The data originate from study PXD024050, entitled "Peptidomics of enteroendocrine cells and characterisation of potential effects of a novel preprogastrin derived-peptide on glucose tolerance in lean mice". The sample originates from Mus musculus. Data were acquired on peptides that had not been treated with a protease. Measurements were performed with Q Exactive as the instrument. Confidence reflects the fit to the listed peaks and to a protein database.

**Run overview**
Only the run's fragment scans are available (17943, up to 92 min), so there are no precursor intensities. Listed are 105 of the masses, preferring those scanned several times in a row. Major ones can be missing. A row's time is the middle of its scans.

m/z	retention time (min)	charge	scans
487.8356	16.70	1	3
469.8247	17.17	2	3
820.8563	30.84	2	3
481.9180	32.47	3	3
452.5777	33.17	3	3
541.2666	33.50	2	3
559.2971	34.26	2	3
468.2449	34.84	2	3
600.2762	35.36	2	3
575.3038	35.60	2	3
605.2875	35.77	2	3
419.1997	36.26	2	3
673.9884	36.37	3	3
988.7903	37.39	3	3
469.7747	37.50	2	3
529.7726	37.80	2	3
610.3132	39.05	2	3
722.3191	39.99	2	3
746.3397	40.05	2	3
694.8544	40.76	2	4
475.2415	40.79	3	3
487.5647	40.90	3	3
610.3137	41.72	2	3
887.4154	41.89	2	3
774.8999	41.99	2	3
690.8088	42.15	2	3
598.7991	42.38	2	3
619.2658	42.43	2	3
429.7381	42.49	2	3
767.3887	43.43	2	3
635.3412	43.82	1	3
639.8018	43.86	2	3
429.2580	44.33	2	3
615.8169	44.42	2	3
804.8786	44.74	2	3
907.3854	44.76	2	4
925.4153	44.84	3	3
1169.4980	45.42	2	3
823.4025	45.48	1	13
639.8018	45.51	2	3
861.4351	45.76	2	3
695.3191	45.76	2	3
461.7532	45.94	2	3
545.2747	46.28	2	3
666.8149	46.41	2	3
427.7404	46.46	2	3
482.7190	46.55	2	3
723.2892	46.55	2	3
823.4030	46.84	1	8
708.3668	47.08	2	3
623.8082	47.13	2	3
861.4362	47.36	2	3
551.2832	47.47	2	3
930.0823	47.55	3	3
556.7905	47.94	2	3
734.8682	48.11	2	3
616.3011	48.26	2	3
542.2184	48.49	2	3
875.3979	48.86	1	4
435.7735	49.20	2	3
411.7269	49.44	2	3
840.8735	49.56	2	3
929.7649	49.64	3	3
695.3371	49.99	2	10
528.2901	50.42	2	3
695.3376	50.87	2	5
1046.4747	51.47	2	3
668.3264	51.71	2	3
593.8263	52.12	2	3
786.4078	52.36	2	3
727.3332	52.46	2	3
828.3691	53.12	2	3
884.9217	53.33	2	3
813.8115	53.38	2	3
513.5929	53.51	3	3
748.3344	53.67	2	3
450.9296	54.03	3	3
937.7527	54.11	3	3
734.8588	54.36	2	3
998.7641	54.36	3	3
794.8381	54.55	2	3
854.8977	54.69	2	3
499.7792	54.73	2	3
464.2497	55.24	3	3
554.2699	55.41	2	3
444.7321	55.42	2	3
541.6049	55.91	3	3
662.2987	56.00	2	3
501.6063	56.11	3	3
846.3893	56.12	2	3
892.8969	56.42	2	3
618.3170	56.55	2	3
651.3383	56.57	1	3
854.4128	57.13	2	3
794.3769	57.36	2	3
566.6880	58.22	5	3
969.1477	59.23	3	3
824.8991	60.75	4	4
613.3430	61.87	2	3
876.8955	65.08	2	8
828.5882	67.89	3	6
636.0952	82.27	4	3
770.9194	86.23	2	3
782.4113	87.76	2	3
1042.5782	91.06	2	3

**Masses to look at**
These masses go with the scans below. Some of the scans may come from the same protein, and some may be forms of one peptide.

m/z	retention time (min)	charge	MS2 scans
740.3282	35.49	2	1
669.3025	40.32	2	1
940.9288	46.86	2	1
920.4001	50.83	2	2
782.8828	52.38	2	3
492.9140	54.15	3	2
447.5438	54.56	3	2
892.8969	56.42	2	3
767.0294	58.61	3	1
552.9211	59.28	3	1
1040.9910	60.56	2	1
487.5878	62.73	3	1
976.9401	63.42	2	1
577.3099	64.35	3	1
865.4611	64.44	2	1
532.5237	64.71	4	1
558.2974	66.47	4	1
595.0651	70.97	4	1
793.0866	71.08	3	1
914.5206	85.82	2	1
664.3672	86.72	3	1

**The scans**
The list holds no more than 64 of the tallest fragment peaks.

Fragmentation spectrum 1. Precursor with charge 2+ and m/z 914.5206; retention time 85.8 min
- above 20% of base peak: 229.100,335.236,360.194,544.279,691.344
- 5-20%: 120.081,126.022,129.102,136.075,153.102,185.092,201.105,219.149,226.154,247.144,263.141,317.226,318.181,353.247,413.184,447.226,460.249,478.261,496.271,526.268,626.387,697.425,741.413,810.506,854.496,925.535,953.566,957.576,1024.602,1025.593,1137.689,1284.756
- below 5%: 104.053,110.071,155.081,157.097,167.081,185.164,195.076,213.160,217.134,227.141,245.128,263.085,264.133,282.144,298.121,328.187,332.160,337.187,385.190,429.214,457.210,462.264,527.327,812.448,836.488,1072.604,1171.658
Best candidate: VLDPKSTIVAIFPSPML
ID confidence: 99%
From: Bifunctional 3'-phosphoadenosine 5'-phosphosulfate synthase 2 (Papss2, O88428)
Identified fragments:
  360.194 y3
  544.279 y5
  229.100 int PM
  691.344 y6
  201.105 int PM-CO
  1137.689 b11
  1024.602 b10
  120.081 imm. F
  1284.756 b12
  447.226 y4
  263.141 y2
  626.387 int PKSTIV
  413.184 int PSPM
  953.566 b9
  185.092 int PS
  854.496 b8
  226.154 int PK
  741.413 b7
  526.268 y5-H2O
  332.160 int FPS
  264.133 int PSP-H2O
  104.053 imm. M
  429.214 y4-H2O
  167.081 int PS-H2O
  157.097 int PS-CO
  282.144 int PSP
  245.128 int FP
  213.160 b2
  185.164 a2
  328.187 b3
  217.134 int FP-CO
  836.488 b8-H2O

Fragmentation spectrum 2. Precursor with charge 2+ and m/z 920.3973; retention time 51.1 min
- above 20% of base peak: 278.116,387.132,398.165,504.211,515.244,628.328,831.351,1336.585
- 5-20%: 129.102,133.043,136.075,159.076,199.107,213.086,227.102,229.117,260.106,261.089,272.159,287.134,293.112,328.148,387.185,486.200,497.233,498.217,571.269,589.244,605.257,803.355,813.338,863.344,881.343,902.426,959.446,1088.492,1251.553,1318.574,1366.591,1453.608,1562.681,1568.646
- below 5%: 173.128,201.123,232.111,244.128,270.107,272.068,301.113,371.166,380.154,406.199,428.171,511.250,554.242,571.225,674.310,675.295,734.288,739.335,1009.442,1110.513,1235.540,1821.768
Best candidate: TGIDSDYEKPETPEC[Carbamidomethyl]V
ID confidence: 99%
From: Bifunctional 3'-phosphoadenosine 5'-phosphosulfate synthase 2 (Papss2, O88428)
Identified fragments:
  504.211 y4
  278.116 y2
  831.351 y7
  1336.585 b12
  387.132 int PEC[Carbamidomethyl]
  227.102 int PE
  293.112 int YE
  959.446 y8
  387.185 b4
  605.257 y5
  260.106 y2-H2O
  1318.574 b12-H2O
  1251.553 y10
  1088.492 y9
  272.159 b3
  159.076 b2
  881.343 b8
  1568.646 y13
  133.043 imm. C(cam)
  863.344 b8-H2O
  328.148 int PET
  136.075 imm. Y
  1453.608 y12
  486.200 y4-H2O
  199.107 int TP
  1562.681 b14
  589.244 b6
  813.338 y7-H2O
  229.117 int ID
  1009.442 b9
  1235.540 b11
  201.123 int ID-CO
  554.242 int PETPE

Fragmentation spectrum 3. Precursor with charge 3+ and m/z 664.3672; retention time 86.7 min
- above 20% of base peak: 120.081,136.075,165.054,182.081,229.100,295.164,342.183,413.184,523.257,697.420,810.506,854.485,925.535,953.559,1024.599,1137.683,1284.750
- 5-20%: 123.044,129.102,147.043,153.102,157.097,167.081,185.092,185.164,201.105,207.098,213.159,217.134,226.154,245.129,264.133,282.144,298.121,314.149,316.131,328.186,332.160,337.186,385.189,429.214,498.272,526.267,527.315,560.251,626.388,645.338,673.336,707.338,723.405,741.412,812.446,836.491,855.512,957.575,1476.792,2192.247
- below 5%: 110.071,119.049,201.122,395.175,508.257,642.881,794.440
Relative to scan 1, the neutral mass is about 163.05 Da heavier. Shared peaks include scan 1's b2, b3, b7, b9, b10, b11 and b12. Moved by the same mass: that scan's y3 to 523.257 (y4 here), y5 to 707.338 (y6 here).
Best candidate: VLDPKSTIVAIFPSPMLY
ID confidence: 99%
From: Bifunctional 3'-phosphoadenosine 5'-phosphosulfate synthase 2 (Papss2, O88428)
Identified fragments:
  1024.599 b10
  182.081 y1
  136.075 imm. Y
  1137.683 b11
  120.081 imm. F
  229.100 int PM
  953.559 b9
  413.184 int PSPM
  295.164 y2
  523.257 y4
  342.183 int PML
  1284.750 b12
  201.105 int PM-CO
  185.164 a2
  264.133 int PSP-H2O
  185.092 int PS
  707.338 y6
  526.267 int PSPML
  213.159 b2
  741.412 b7
  626.388 int PKSTIV
  167.081 int PS-H2O
  282.144 int PSP
  314.149 int FPS-H2O
  328.186 b3
  332.160 int FPS
  245.129 int FP
  836.491 b8-H2O
  226.154 int PK
  429.214 int FPSP
  157.097 int PS-CO
  723.405 b7-H2O
  527.315 int PKSTI
  298.121 int SPM-H2O
  217.134 int FP-CO
  316.131 int SPM
  642.881 b12 2+

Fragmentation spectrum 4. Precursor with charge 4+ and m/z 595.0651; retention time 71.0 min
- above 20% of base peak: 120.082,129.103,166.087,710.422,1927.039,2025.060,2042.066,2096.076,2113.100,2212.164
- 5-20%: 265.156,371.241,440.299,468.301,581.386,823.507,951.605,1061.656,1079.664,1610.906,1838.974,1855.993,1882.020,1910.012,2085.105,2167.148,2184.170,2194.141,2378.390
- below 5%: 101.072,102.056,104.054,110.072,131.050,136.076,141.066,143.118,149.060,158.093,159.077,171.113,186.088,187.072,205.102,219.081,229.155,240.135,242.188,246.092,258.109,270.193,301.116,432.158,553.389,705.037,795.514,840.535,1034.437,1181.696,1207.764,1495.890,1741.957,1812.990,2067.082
Best candidate: RLTPLELKQKC[Carbamidomethyl]KDMNADAVF
ID confidence: 99%
From: Bifunctional 3'-phosphoadenosine 5'-phosphosulfate synthase 2 (Papss2, O88428)
Identified fragments:
  2113.100 b18
  166.087 y1
  120.082 imm. F
  2042.066 b17
  1927.039 b16
  2096.076 b18-NH3
  2212.164 b19
  710.422 b6
  1855.993 b15
  1910.012 b16-NH3
  823.507 b7
  371.241 b3
  1079.664 b9
  2085.105 a18
  581.386 b5
  1061.656 b9-H2O
  2184.170 a19
  1838.974 b15-NH3
  265.156 y2
  2194.141 b19-H2O
  440.299 a4
  951.605 b8
  1610.906 b13
  468.301 b4
  1207.764 b10
  187.072 int AD
  143.118 int AV-CO
  186.088 int NA
  1741.957 b14
  1495.890 b12
  242.188 int LK
  159.077 int AD-CO
  158.093 int NA-CO
  102.056 imm. E
  104.054 imm. M
  705.037 b18 3+
  795.514 a7
  258.109 int ADA
  246.092 int MN
  101.072 imm. Q
  171.113 int AV
  301.116 int NAD
  270.193 b2
  432.158 int DMNA

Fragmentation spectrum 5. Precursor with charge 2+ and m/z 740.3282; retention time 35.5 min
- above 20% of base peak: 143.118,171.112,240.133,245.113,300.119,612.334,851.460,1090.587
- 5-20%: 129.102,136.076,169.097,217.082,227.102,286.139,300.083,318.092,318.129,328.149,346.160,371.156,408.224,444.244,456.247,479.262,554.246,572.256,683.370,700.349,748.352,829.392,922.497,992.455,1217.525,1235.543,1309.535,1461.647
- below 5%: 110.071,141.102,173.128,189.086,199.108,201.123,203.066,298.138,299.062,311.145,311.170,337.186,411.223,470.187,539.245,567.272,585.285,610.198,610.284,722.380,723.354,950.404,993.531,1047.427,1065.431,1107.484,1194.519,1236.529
Best candidate: GIDSDYEKPETPE
ID confidence: 99%
From: Bifunctional 3'-phosphoadenosine 5'-phosphosulfate synthase 2 (Papss2, O88428)
Identified fragments:
  245.113 y2
  143.118 a2
  171.112 b2
  700.349 y6
  328.149 y3-H2O
  572.256 y5
  286.139 b3
  1309.535 y11
  1235.543 b11
  992.455 y8
  456.247 int KPET
  1217.525 b11-H2O
  829.392 y7
  136.076 imm. Y
  346.160 y3
  300.083 int DSD-H2O
  318.092 int DSD
  227.102 y2-H2O
  554.246 y9 2+
  1194.519 y10
  1107.484 y9
  470.187 b5-H2O
Likely also present: SETAPAAPAAPAPAEK [z=2] - b2 217.082, b3 318.129, y4 444.244, y6 612.334, y7 683.370, y9 851.460, y10 922.497, y11 993.531, y12 1090.587

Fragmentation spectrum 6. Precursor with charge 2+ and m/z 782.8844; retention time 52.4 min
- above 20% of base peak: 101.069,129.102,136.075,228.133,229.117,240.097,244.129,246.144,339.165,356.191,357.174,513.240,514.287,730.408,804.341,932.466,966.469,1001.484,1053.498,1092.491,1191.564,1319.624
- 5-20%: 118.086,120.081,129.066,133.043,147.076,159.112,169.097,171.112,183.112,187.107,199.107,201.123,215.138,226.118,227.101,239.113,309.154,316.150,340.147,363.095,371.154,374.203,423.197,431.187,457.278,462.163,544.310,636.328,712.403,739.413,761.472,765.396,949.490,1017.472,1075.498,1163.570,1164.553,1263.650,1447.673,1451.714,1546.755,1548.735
Best candidate: KTNLSSVSDC[Carbamidomethyl]VQQV
ID confidence: 99%
From: Bifunctional 3'-phosphoadenosine 5'-phosphosulfate synthase 2 (Papss2, O88428)
Identified fragments:
  228.133 y2-H2O
  1191.564 b11
  229.117 y2-NH3
  1092.491 b10
  730.408 b7
  246.144 y2
  356.191 y3-H2O
  932.466 b9
  357.174 y3-NH3
  101.069 imm. Q
  1319.624 b12
  457.278 b4
  374.203 y3
  1163.570 a11
  1447.673 b13
  544.310 b5
  363.095 int SDC[Carbamidomethyl]
  133.043 imm. C(cam)
  712.403 b7-H2O
  462.163 int VSDC[Carbamidomethyl]
  118.086 y1

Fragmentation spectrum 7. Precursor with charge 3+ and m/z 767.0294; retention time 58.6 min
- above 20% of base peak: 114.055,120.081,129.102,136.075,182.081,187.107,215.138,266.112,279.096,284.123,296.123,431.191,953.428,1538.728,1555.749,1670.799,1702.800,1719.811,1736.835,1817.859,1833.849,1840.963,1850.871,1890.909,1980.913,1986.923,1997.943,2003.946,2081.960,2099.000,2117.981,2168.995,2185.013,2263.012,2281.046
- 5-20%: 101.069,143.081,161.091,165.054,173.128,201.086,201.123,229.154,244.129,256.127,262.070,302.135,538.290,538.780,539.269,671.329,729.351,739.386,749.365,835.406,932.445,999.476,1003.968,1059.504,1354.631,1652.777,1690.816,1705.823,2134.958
Best candidate: [Acetyl]-ASTFNPREC[Carbamidomethyl]KLSKQEGQNY
ID confidence: 99%
From: Na(+)/H(+) exchange regulatory cofactor NHE-RF3 (Pdzk1, Q9JIL4)
Identified fragments:
  136.075 imm. Y
  2003.946 b17
  1997.943 y16
  2117.981 b18
  1736.835 y14
  284.123 b3-H2O
  1850.871 y15
  1980.913 y16-NH3
  1719.811 y14-NH3
  120.081 imm. F
  2099.000 y17
  1833.849 y15-NH3
  182.081 y1
  296.123 y2
  114.055 b1
  2168.995 y18-NH3
  279.096 y2-NH3
  2081.960 y17-NH3
  1986.923 b17-NH3
  431.191 b4-H2O
  953.428 y8
  173.128 int LS-CO
  201.086 b2
  671.329 int PREC[Carbamidomethyl]K
  101.069 imm. Q
  302.135 b3
  1059.504 b18 2+
  201.123 int LS
  729.351 y18 3+
  1354.631 y11
  999.476 y16 2+

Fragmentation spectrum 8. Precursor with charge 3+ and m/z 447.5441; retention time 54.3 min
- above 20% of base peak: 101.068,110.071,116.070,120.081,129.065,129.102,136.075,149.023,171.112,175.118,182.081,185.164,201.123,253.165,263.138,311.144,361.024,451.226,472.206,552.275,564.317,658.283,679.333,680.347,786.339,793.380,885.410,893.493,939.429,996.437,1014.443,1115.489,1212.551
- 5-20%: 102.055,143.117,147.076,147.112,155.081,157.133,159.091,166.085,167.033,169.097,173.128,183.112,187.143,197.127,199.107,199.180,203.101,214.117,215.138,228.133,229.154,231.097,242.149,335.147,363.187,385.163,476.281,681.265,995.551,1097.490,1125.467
Best candidate: AGPTEVQWHC[Carbamidomethyl]R
ID confidence: 99%
From: Bifunctional 3'-phosphoadenosine 5'-phosphosulfate synthase 2 (Papss2, O88428) (or a close relative)
Identified fragments:
  1212.551 y9
  1115.489 y8
  885.410 y6
  658.283 y4
  110.071 imm. H
  786.339 y5
  175.118 y1
  1014.443 y7
  472.206 y3
  129.065 b2
  996.437 y7-H2O
  335.147 y2
  159.091 imm. W
  102.055 imm. E
  1097.490 y8-H2O
  385.163 y5-NH3 2+

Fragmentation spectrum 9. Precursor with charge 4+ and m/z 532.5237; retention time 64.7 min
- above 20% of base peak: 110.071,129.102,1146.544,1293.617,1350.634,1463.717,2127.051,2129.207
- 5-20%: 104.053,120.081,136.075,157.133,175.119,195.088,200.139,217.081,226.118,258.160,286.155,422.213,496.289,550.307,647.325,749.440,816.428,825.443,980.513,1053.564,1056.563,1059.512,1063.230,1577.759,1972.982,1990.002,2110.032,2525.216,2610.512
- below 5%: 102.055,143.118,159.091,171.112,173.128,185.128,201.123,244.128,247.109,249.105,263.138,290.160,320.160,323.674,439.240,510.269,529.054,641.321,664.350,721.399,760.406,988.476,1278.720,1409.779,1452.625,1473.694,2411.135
Best candidate: HGLNKNLGFSAGDREENIR
ID confidence: 99%
From: Bifunctional 3'-phosphoadenosine 5'-phosphosulfate synthase 2 (Papss2, O88428)
Identified fragments:
  1350.634 y12
  1463.717 y13
  110.071 imm. H
  2127.051 precursor
  1293.617 y11
  1146.544 y10
  1577.759 y14
  120.081 imm. F
  816.428 y6
  175.119 y1
  550.307 b5
  1990.002 y18
  1972.982 y18-NH3
  1059.512 y9
  195.088 b2
  422.213 b4
  102.055 imm. E
  323.674 b6-H2O 2+
  760.406 b7-NH3
  664.350 b6
  171.112 int GL
  143.118 int GL-CO
  290.160 b3-H2O
  988.476 y8

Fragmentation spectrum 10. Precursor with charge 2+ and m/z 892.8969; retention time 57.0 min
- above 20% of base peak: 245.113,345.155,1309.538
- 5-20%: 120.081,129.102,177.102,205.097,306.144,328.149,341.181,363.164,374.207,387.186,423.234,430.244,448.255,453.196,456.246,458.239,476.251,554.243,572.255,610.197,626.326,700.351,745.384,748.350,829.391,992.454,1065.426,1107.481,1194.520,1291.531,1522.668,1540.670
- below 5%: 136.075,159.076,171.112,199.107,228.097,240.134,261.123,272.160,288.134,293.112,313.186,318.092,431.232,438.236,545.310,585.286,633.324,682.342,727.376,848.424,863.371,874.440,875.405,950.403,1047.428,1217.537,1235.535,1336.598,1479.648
Against scan 5, this peptide measures about 305.14 Da heavier. Shared peaks include that scan's y5, y6, y7, y8, y9, y9 2+, y10 and y11. Shifted by that mass: that scan's b2 to 476.251 (b5 here), b11 to 1540.670 (b14 here).
Best candidate: GFTGIDSDYEKPETPE
ID confidence: 99%
From: Bifunctional 3'-phosphoadenosine 5'-phosphosulfate synthase 2 (Papss2, O88428)
Identified fragments:
  245.113 y2
  1309.538 y11
  345.155 b4-H2O
  572.255 y5
  700.351 y6
  177.102 a2
  205.097 b2
  328.149 y3-H2O
  448.255 a5
  1540.670 b14
  1194.520 y10
  363.164 b4
  992.454 y8
  306.144 b3
  387.186 int TGID
  120.081 imm. F
  829.391 y7
  456.246 int KPET
  476.251 b5
  1107.481 y9
  554.243 y9 2+
  458.239 b5-H2O
  1522.668 b14-H2O
  1291.531 y11-H2O
  1479.648 y13
  288.134 b3-H2O
  136.075 imm. Y
  171.112 int GI
  682.342 y6-H2O
  199.107 int TP
  159.076 int TG
  272.160 int TGI
  318.092 int DSD
  293.112 int YE

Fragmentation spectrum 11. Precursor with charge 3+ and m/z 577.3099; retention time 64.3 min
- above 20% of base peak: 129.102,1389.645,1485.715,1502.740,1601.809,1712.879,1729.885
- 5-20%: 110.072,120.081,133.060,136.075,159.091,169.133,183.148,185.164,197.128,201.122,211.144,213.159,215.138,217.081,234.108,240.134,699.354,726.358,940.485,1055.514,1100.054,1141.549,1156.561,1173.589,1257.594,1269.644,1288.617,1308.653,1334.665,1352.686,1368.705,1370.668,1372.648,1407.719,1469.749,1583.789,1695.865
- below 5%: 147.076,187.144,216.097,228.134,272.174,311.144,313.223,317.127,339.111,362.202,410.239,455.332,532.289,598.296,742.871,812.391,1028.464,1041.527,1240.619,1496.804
Best candidate: KVLTDYYRSLEKTN
ID confidence: 99%
From: Bifunctional 3'-phosphoadenosine 5'-phosphosulfate synthase 2 (Papss2, O88428)
Identified fragments:
  1502.740 y12
  1389.645 y11
  1601.809 y13
  1485.715 y12-NH3
  1156.561 y9-NH3
  133.060 y1
  1173.589 y9
  234.108 y2
  136.075 imm. Y
  1372.648 y11-NH3
  1368.705 b11
  1288.617 y10
  1583.789 y13-H2O
  217.081 y2-NH3
  211.144 b2-NH3
  362.202 y3
  216.097 y2-H2O
  1496.804 b12
  742.871 y12-H2O 2+

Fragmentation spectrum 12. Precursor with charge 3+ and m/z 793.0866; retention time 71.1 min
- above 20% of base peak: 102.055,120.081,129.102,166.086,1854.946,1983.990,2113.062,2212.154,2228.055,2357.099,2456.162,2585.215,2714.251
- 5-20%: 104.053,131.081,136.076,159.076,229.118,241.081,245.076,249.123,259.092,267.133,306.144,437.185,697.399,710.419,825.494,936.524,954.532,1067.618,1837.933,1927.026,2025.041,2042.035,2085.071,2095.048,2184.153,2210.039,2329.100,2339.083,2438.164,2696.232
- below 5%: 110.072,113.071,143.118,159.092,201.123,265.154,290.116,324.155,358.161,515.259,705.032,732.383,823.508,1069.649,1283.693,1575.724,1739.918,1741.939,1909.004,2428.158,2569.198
Same neutral mass as scan 4, in a different charge state and at about the same time. Recurring here: that scan's b6, b7, b14, b16, b17, b19, y1 and y2.
Best candidate: RLTPLELKQKC[Carbamidomethyl]KDMNADAVF
ID confidence: 90%
From: Bifunctional 3'-phosphoadenosine 5'-phosphosulfate synthase 2 (Papss2, O88428)
Identified fragments:
  2212.154 b19
  166.086 y1
  120.081 imm. F
  102.055 imm. E
  2042.035 b17
  104.053 imm. M
  710.419 b6
  1927.026 b16
  2184.153 a19
  2025.041 b17-NH3
  1909.004 b16-H2O
  823.508 b7
  1741.939 b14
  265.154 y2

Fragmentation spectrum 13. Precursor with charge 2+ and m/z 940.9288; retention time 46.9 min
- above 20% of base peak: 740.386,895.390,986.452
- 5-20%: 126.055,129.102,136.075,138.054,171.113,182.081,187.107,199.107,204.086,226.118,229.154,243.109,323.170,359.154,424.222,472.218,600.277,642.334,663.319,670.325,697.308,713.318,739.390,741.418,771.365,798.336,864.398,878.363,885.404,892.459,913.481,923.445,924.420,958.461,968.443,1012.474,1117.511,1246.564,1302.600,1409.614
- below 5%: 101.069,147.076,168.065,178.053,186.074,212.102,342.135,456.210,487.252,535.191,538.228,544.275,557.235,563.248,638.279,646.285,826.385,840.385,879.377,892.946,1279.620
Best candidate: TPPQPSYSQPPYNQGGY
ID confidence: 90%
From: Heterogeneous nuclear ribonucleoprotein U-like protein 1 (Hnrnpul1, Q8VDM6)
Identified fragments:
  895.390 y8
  986.452 b9
  968.443 b9-H2O
  323.170 int PPQ
  136.075 imm. Y
  424.222 b4
  600.277 int PPYNQ
  771.365 b7
  878.363 y8-NH3
  798.336 y7
  472.218 int PPYN
  958.461 a9
  243.109 int QGG
  171.113 a2
  182.081 y1
  199.107 b2
  101.069 imm. Q
  563.248 int PSYSQ
  840.385 b8-H2O
  538.228 y5

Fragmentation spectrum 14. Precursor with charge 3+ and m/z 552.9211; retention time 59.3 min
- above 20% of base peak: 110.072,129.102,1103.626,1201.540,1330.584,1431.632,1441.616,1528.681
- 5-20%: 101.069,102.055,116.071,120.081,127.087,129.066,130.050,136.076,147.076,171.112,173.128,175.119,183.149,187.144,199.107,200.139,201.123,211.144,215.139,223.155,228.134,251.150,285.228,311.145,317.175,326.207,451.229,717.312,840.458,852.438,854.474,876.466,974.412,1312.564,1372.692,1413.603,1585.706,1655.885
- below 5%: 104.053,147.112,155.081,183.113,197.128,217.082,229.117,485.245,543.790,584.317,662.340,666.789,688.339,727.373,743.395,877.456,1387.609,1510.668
Compared with scan 8, this peptide measures about 316.13 Da heavier. Shared peaks include that scan's b2 and y1. Shifted by that mass: scan 8's y4 to 974.412 (y6 here), y6 to 1201.540 (y8 here), y7 to 1330.584 (y9 here), y8 to 1431.632 (y10 here), y9 to 1528.681 (y11 here).
Best candidate: AGPTEVQWHC[Carbamidomethyl]RC[Carbamidomethyl]R
ID confidence: 99%
From: Bifunctional 3'-phosphoadenosine 5'-phosphosulfate synthase 2 (Papss2, O88428)
Identified fragments:
  1431.632 y10
  1528.681 y11
  1330.584 y9
  1201.540 y8
  110.072 imm. H
  1585.706 y12
  171.112 int PT-CO
  1312.564 y9-H2O
  201.123 int EV-CO
  102.055 imm. E
  101.069 a2
  129.066 b2
  175.119 y1
  228.134 int VQ
  200.139 int VQ-CO
  974.412 y6
  127.087 int GP-CO
  199.107 int PT
  155.081 int GP
  1510.668 y11-H2O
  229.117 int EV

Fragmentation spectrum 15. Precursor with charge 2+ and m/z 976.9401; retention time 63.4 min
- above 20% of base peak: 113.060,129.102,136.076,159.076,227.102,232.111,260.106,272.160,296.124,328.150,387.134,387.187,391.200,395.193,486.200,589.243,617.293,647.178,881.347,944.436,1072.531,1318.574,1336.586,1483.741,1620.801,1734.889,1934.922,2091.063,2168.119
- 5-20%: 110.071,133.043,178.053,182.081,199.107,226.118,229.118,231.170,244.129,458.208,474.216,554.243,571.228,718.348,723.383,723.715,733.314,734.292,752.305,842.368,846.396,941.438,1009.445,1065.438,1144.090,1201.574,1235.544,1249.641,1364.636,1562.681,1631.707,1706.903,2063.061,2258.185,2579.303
Relative to scan 2, the neutral mass is about 113.09 Da heavier. The peaks in common include that scan's b3, b4, b6, b8, b9, b11, b12 and b14. Moved by the same mass: that scan's y2 to 391.200 (y3 here), y4 to 617.293 (y5 here), y5 to 718.348 (y6 here), y7 to 944.436 (y8 here), y8 to 1072.531 (y9 here).
Best candidate: TGIDSDYEKPETPEC[Carbamidomethyl]VL
ID confidence: 99%
From: Bifunctional 3'-phosphoadenosine 5'-phosphosulfate synthase 2 (Papss2, O88428)
Identified fragments:
  387.134 int PEC[Carbamidomethyl]
  617.293 y5
  1336.586 b12
  387.187 b4
  486.200 int PEC[Carbamidomethyl]V
  328.150 int PET
  944.436 y8
  1072.531 y9
  136.076 imm. Y
  1318.574 b12-H2O
  159.076 b2
  272.160 b3
  391.200 y3
  881.347 b8
  589.243 b6
  1235.544 b11
  1562.681 b14
  133.043 imm. C(cam)
  571.228 b6-H2O
  1201.574 y10
  231.170 y2
  1364.636 y11
  752.305 b7
  554.243 int PETPE
  734.292 b7-H2O
  474.216 b5
  1009.445 b9
  718.348 y6

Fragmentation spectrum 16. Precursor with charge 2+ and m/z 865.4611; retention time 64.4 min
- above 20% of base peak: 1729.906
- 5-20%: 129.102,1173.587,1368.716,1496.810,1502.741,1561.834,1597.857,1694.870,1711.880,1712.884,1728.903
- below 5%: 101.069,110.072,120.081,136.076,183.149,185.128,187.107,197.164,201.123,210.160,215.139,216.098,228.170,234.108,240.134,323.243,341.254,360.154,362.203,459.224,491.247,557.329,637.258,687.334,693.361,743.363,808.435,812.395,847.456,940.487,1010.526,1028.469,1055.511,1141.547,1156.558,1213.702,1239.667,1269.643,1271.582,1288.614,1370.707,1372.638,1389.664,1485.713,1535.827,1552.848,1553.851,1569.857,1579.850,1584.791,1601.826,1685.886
The same neutral mass as scan 11, in a different charge state and at about the same time. The peaks in common include that scan's b12, y2, y3, y9, y10, y11, y12 and y13.
Best candidate: KVLTDYYRSLEKTN
ID confidence: 99%
From: Bifunctional 3'-phosphoadenosine 5'-phosphosulfate synthase 2 (Papss2, O88428)
Identified fragments:
  1729.906 precursor
  1496.810 b12
  1502.741 y12
  1597.857 b13
  1368.716 b11
  1173.587 y9
  1579.850 b13-H2O
  1389.664 y11
  1156.558 y9-NH3
  1601.826 y13
  1288.614 y10
  557.329 b5
  362.203 y3
  1485.713 y12-NH3
  1372.638 y11-NH3
  136.076 imm. Y
  234.108 y2
  847.456 y7
  1271.582 y10-NH3
  341.254 b3
  743.363 y12-NH3 2+
  228.170 b2
  1010.526 y8
  1584.791 y13-NH3
  1239.667 b10
  323.243 b3-H2O
  216.098 y2-H2O
  1569.857 a13
  491.247 y4
  210.160 b2-H2O

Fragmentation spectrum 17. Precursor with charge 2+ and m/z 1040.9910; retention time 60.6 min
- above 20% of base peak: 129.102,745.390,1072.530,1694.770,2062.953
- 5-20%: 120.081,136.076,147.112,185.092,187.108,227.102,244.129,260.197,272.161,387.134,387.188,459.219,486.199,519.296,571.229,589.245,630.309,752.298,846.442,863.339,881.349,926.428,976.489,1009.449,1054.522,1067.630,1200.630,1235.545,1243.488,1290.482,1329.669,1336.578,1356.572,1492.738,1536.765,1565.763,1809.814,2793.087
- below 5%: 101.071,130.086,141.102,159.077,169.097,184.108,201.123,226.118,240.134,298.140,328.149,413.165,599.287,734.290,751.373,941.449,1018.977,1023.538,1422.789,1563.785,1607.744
Against scan 15, the neutral mass is about 128.10 Da heavier. Recurring here: scan 15's b3, b4, b6, b7, b8, b9, b11 and b12. Shifted by that mass: scan 15's y3 to 519.296 (y4 here), y5 to 745.390 (y6 here), y6 to 846.442 (y7 here), y8 to 1072.530 (y9 here), y9 to 1200.630 (y10 here).
Best candidate: TGIDSDYEKPETPEC[Carbamidomethyl]VLK
ID confidence: 99%
From: Bifunctional 3'-phosphoadenosine 5'-phosphosulfate synthase 2 (Papss2, O88428)
Identified fragments:
  1072.530 y9
  129.102 y1-H2O
  745.390 y6
  1694.770 y14
  1009.449 b9
  881.349 b8
  1200.630 y10
  846.442 y7
  260.197 y2
  589.245 b6
  1809.814 y15
  1492.738 y12
  387.188 b4
  519.296 y4
  147.112 y1
  387.134 int PEC[Carbamidomethyl]
  571.229 b6-H2O
  227.102 int PE
  486.199 int PEC[Carbamidomethyl]V
  1054.522 y9-H2O
  1336.578 b12
  1329.669 y11
  136.076 imm. Y
  272.161 b3
  863.339 b8-H2O
  752.298 b7
  1235.545 b11
  734.290 b7-H2O
  130.086 y1-NH3
  599.287 int PEC[Carbamidomethyl]VL
  1607.744 y13
  159.077 b2
  328.149 int PET

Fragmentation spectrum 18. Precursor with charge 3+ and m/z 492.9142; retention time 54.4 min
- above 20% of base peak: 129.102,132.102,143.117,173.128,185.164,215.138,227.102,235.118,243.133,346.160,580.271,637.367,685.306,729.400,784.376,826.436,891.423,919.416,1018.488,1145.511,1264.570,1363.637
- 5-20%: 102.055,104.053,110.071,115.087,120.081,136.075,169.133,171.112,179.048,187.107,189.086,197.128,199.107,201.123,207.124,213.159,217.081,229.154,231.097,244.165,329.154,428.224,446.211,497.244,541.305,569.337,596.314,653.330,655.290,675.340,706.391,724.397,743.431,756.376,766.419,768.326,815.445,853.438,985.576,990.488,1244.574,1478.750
Best candidate: IVGRDPAGMPHPET
ID confidence: 99%
From: Bifunctional 3'-phosphoadenosine 5'-phosphosulfate synthase 2 (Papss2, O88428) (or a close relative)
Identified fragments:
  1264.570 y12
  346.160 y3
  1363.637 y13
  185.164 a2
  580.271 y5
  110.071 imm. H
  428.224 int VGRD
  329.154 int GRD
  766.419 b8
  541.305 b5
  102.055 y1-H2O
  768.326 y7
  104.053 imm. M
  213.159 b2
  231.097 y2-H2O

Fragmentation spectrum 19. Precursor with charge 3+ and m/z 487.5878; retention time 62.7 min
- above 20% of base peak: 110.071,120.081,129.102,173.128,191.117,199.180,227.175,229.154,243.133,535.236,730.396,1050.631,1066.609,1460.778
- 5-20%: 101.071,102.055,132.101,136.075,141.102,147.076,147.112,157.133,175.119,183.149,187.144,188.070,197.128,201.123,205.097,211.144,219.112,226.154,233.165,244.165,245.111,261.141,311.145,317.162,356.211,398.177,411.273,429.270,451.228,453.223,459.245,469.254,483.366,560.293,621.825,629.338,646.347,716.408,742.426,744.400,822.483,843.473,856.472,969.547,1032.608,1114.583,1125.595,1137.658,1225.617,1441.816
Best candidate: AFQLRNPVHNGHA
ID confidence: 90%
From: Bifunctional 3'-phosphoadenosine 5'-phosphosulfate synthase 2 (Papss2, O88428) (or a close relative)
Identified fragments:
  120.081 imm. F
  110.071 imm. H
  730.396 b6
  191.117 a2
  535.236 y5
  101.071 imm. Q
  1225.617 y11-NH3
  1114.583 y10
  621.825 y11 2+
  219.112 b2
  398.177 y4

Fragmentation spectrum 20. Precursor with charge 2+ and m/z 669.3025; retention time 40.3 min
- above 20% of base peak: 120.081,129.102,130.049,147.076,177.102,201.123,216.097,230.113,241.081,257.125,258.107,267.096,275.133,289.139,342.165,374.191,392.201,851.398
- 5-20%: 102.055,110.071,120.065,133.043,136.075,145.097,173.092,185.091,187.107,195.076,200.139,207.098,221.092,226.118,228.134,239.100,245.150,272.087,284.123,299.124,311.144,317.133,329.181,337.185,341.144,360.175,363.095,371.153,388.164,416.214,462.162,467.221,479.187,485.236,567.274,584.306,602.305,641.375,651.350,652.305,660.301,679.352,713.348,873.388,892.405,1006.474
Best candidate: TNLSSVSDC[Carbamidomethyl]VQQ
ID confidence: 99%
From: Bifunctional 3'-phosphoadenosine 5'-phosphosulfate synthase 2 (Papss2, O88428)
Identified fragments:
  147.076 y1
  130.049 y1-NH3
  257.125 y2-H2O
  216.097 b2
  258.107 y2-NH3
  275.133 y2
  329.181 b3
  363.095 int SDC[Carbamidomethyl]
  462.162 int VSDC[Carbamidomethyl]
  584.306 b6-H2O
  133.043 imm. C(cam)
  416.214 b4
  388.164 int C[Carbamidomethyl]VQ
  485.236 b5-H2O
  660.301 precursor-H2O 2+

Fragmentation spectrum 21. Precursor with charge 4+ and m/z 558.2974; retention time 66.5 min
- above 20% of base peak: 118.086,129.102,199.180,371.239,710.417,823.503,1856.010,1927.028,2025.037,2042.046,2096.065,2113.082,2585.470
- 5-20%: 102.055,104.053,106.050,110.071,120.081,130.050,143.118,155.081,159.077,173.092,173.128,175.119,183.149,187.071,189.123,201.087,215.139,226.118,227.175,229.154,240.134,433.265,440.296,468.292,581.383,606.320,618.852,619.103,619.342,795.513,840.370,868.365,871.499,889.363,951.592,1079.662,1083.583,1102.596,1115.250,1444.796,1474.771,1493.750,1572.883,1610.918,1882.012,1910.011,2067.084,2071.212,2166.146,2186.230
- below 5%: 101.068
Against scan 4, the neutral mass is about 147.07 Da lighter. The peaks in common include that scan's b7, b8, b9, b13, b15, b16, b17 and b18. Shifted by that mass: that scan's y2 to 118.086 (y1 here).
Best candidate: RLTPLELKQKC[Carbamidomethyl]KDMNADAV
ID confidence: 99%
From: Bifunctional 3'-phosphoadenosine 5'-phosphosulfate synthase 2 (Papss2, O88428)
Identified fragments:
  2042.046 b17
  2113.082 b18
  710.417 b6
  118.086 y1
  1927.028 b16
  1856.010 b15
  2025.037 b17-NH3
  371.239 b3
  2096.065 b18-NH3
  823.503 b7
  102.055 imm. E
  189.123 y2
  1910.011 b16-NH3
  581.383 b5
  1079.662 b9
  440.296 a4
  187.071 int AD
  951.592 b8
  215.139 int LT
  104.053 imm. M
  1610.918 b13
  619.342 b15 3+
  159.077 int AD-CO
  795.513 a7
  468.292 b4

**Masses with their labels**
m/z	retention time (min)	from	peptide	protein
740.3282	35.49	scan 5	GIDSDYEKPETPE	Papss2
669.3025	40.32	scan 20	TNLSSVSDC[Carbamidomethyl]VQQ	Papss2
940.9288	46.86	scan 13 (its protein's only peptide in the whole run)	TPPQPSYSQPPYNQGGY	Hnrnpul1 (rests on one peptide)
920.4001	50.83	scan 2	TGIDSDYEKPETPEC[Carbamidomethyl]V	Papss2
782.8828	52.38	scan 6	KTNLSSVSDC[Carbamidomethyl]VQQV	Papss2
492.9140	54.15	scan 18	IVGRDPAGMPHPET	Papss2 (or a close relative)
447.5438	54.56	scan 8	AGPTEVQWHC[Carbamidomethyl]R	Papss2 (or a close relative)
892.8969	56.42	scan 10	GFTGIDSDYEKPETPE	Papss2
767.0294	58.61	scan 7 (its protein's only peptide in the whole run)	[Acetyl]-ASTFNPREC[Carbamidomethyl]KLSKQEGQNY	Pdzk1 (rests on one peptide)
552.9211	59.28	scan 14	AGPTEVQWHC[Carbamidomethyl]RC[Carbamidomethyl]R	Papss2
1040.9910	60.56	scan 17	TGIDSDYEKPETPEC[Carbamidomethyl]VLK	Papss2
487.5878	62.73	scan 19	AFQLRNPVHNGHA	Papss2 (or a close relative)
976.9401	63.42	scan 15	TGIDSDYEKPETPEC[Carbamidomethyl]VL	Papss2
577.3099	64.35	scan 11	KVLTDYYRSLEKTN	Papss2
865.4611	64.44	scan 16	KVLTDYYRSLEKTN	Papss2
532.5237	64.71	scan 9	HGLNKNLGFSAGDREENIR	Papss2
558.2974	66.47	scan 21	RLTPLELKQKC[Carbamidomethyl]KDMNADAV	Papss2
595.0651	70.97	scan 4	RLTPLELKQKC[Carbamidomethyl]KDMNADAVF	Papss2
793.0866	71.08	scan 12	RLTPLELKQKC[Carbamidomethyl]KDMNADAVF	Papss2
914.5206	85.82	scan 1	VLDPKSTIVAIFPSPML	Papss2
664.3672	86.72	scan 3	VLDPKSTIVAIFPSPMLY	Papss2

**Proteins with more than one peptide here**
- Scans 1, 2, 3, 4, 5, 6, 8, 9, 10, 11, 12, 14, 15, 16, 17, 18, 19, 20 and 21: 17 peptides of Bifunctional 3'-phosphoadenosine 5'-phosphosulfate synthase 2 (Papss2, O88428). These scans cover residues 84-102, 175-207, 393-425, 476-506, 515-528 and 608-621 of its 621 residues. 3 of the peptides could also come from a close relative.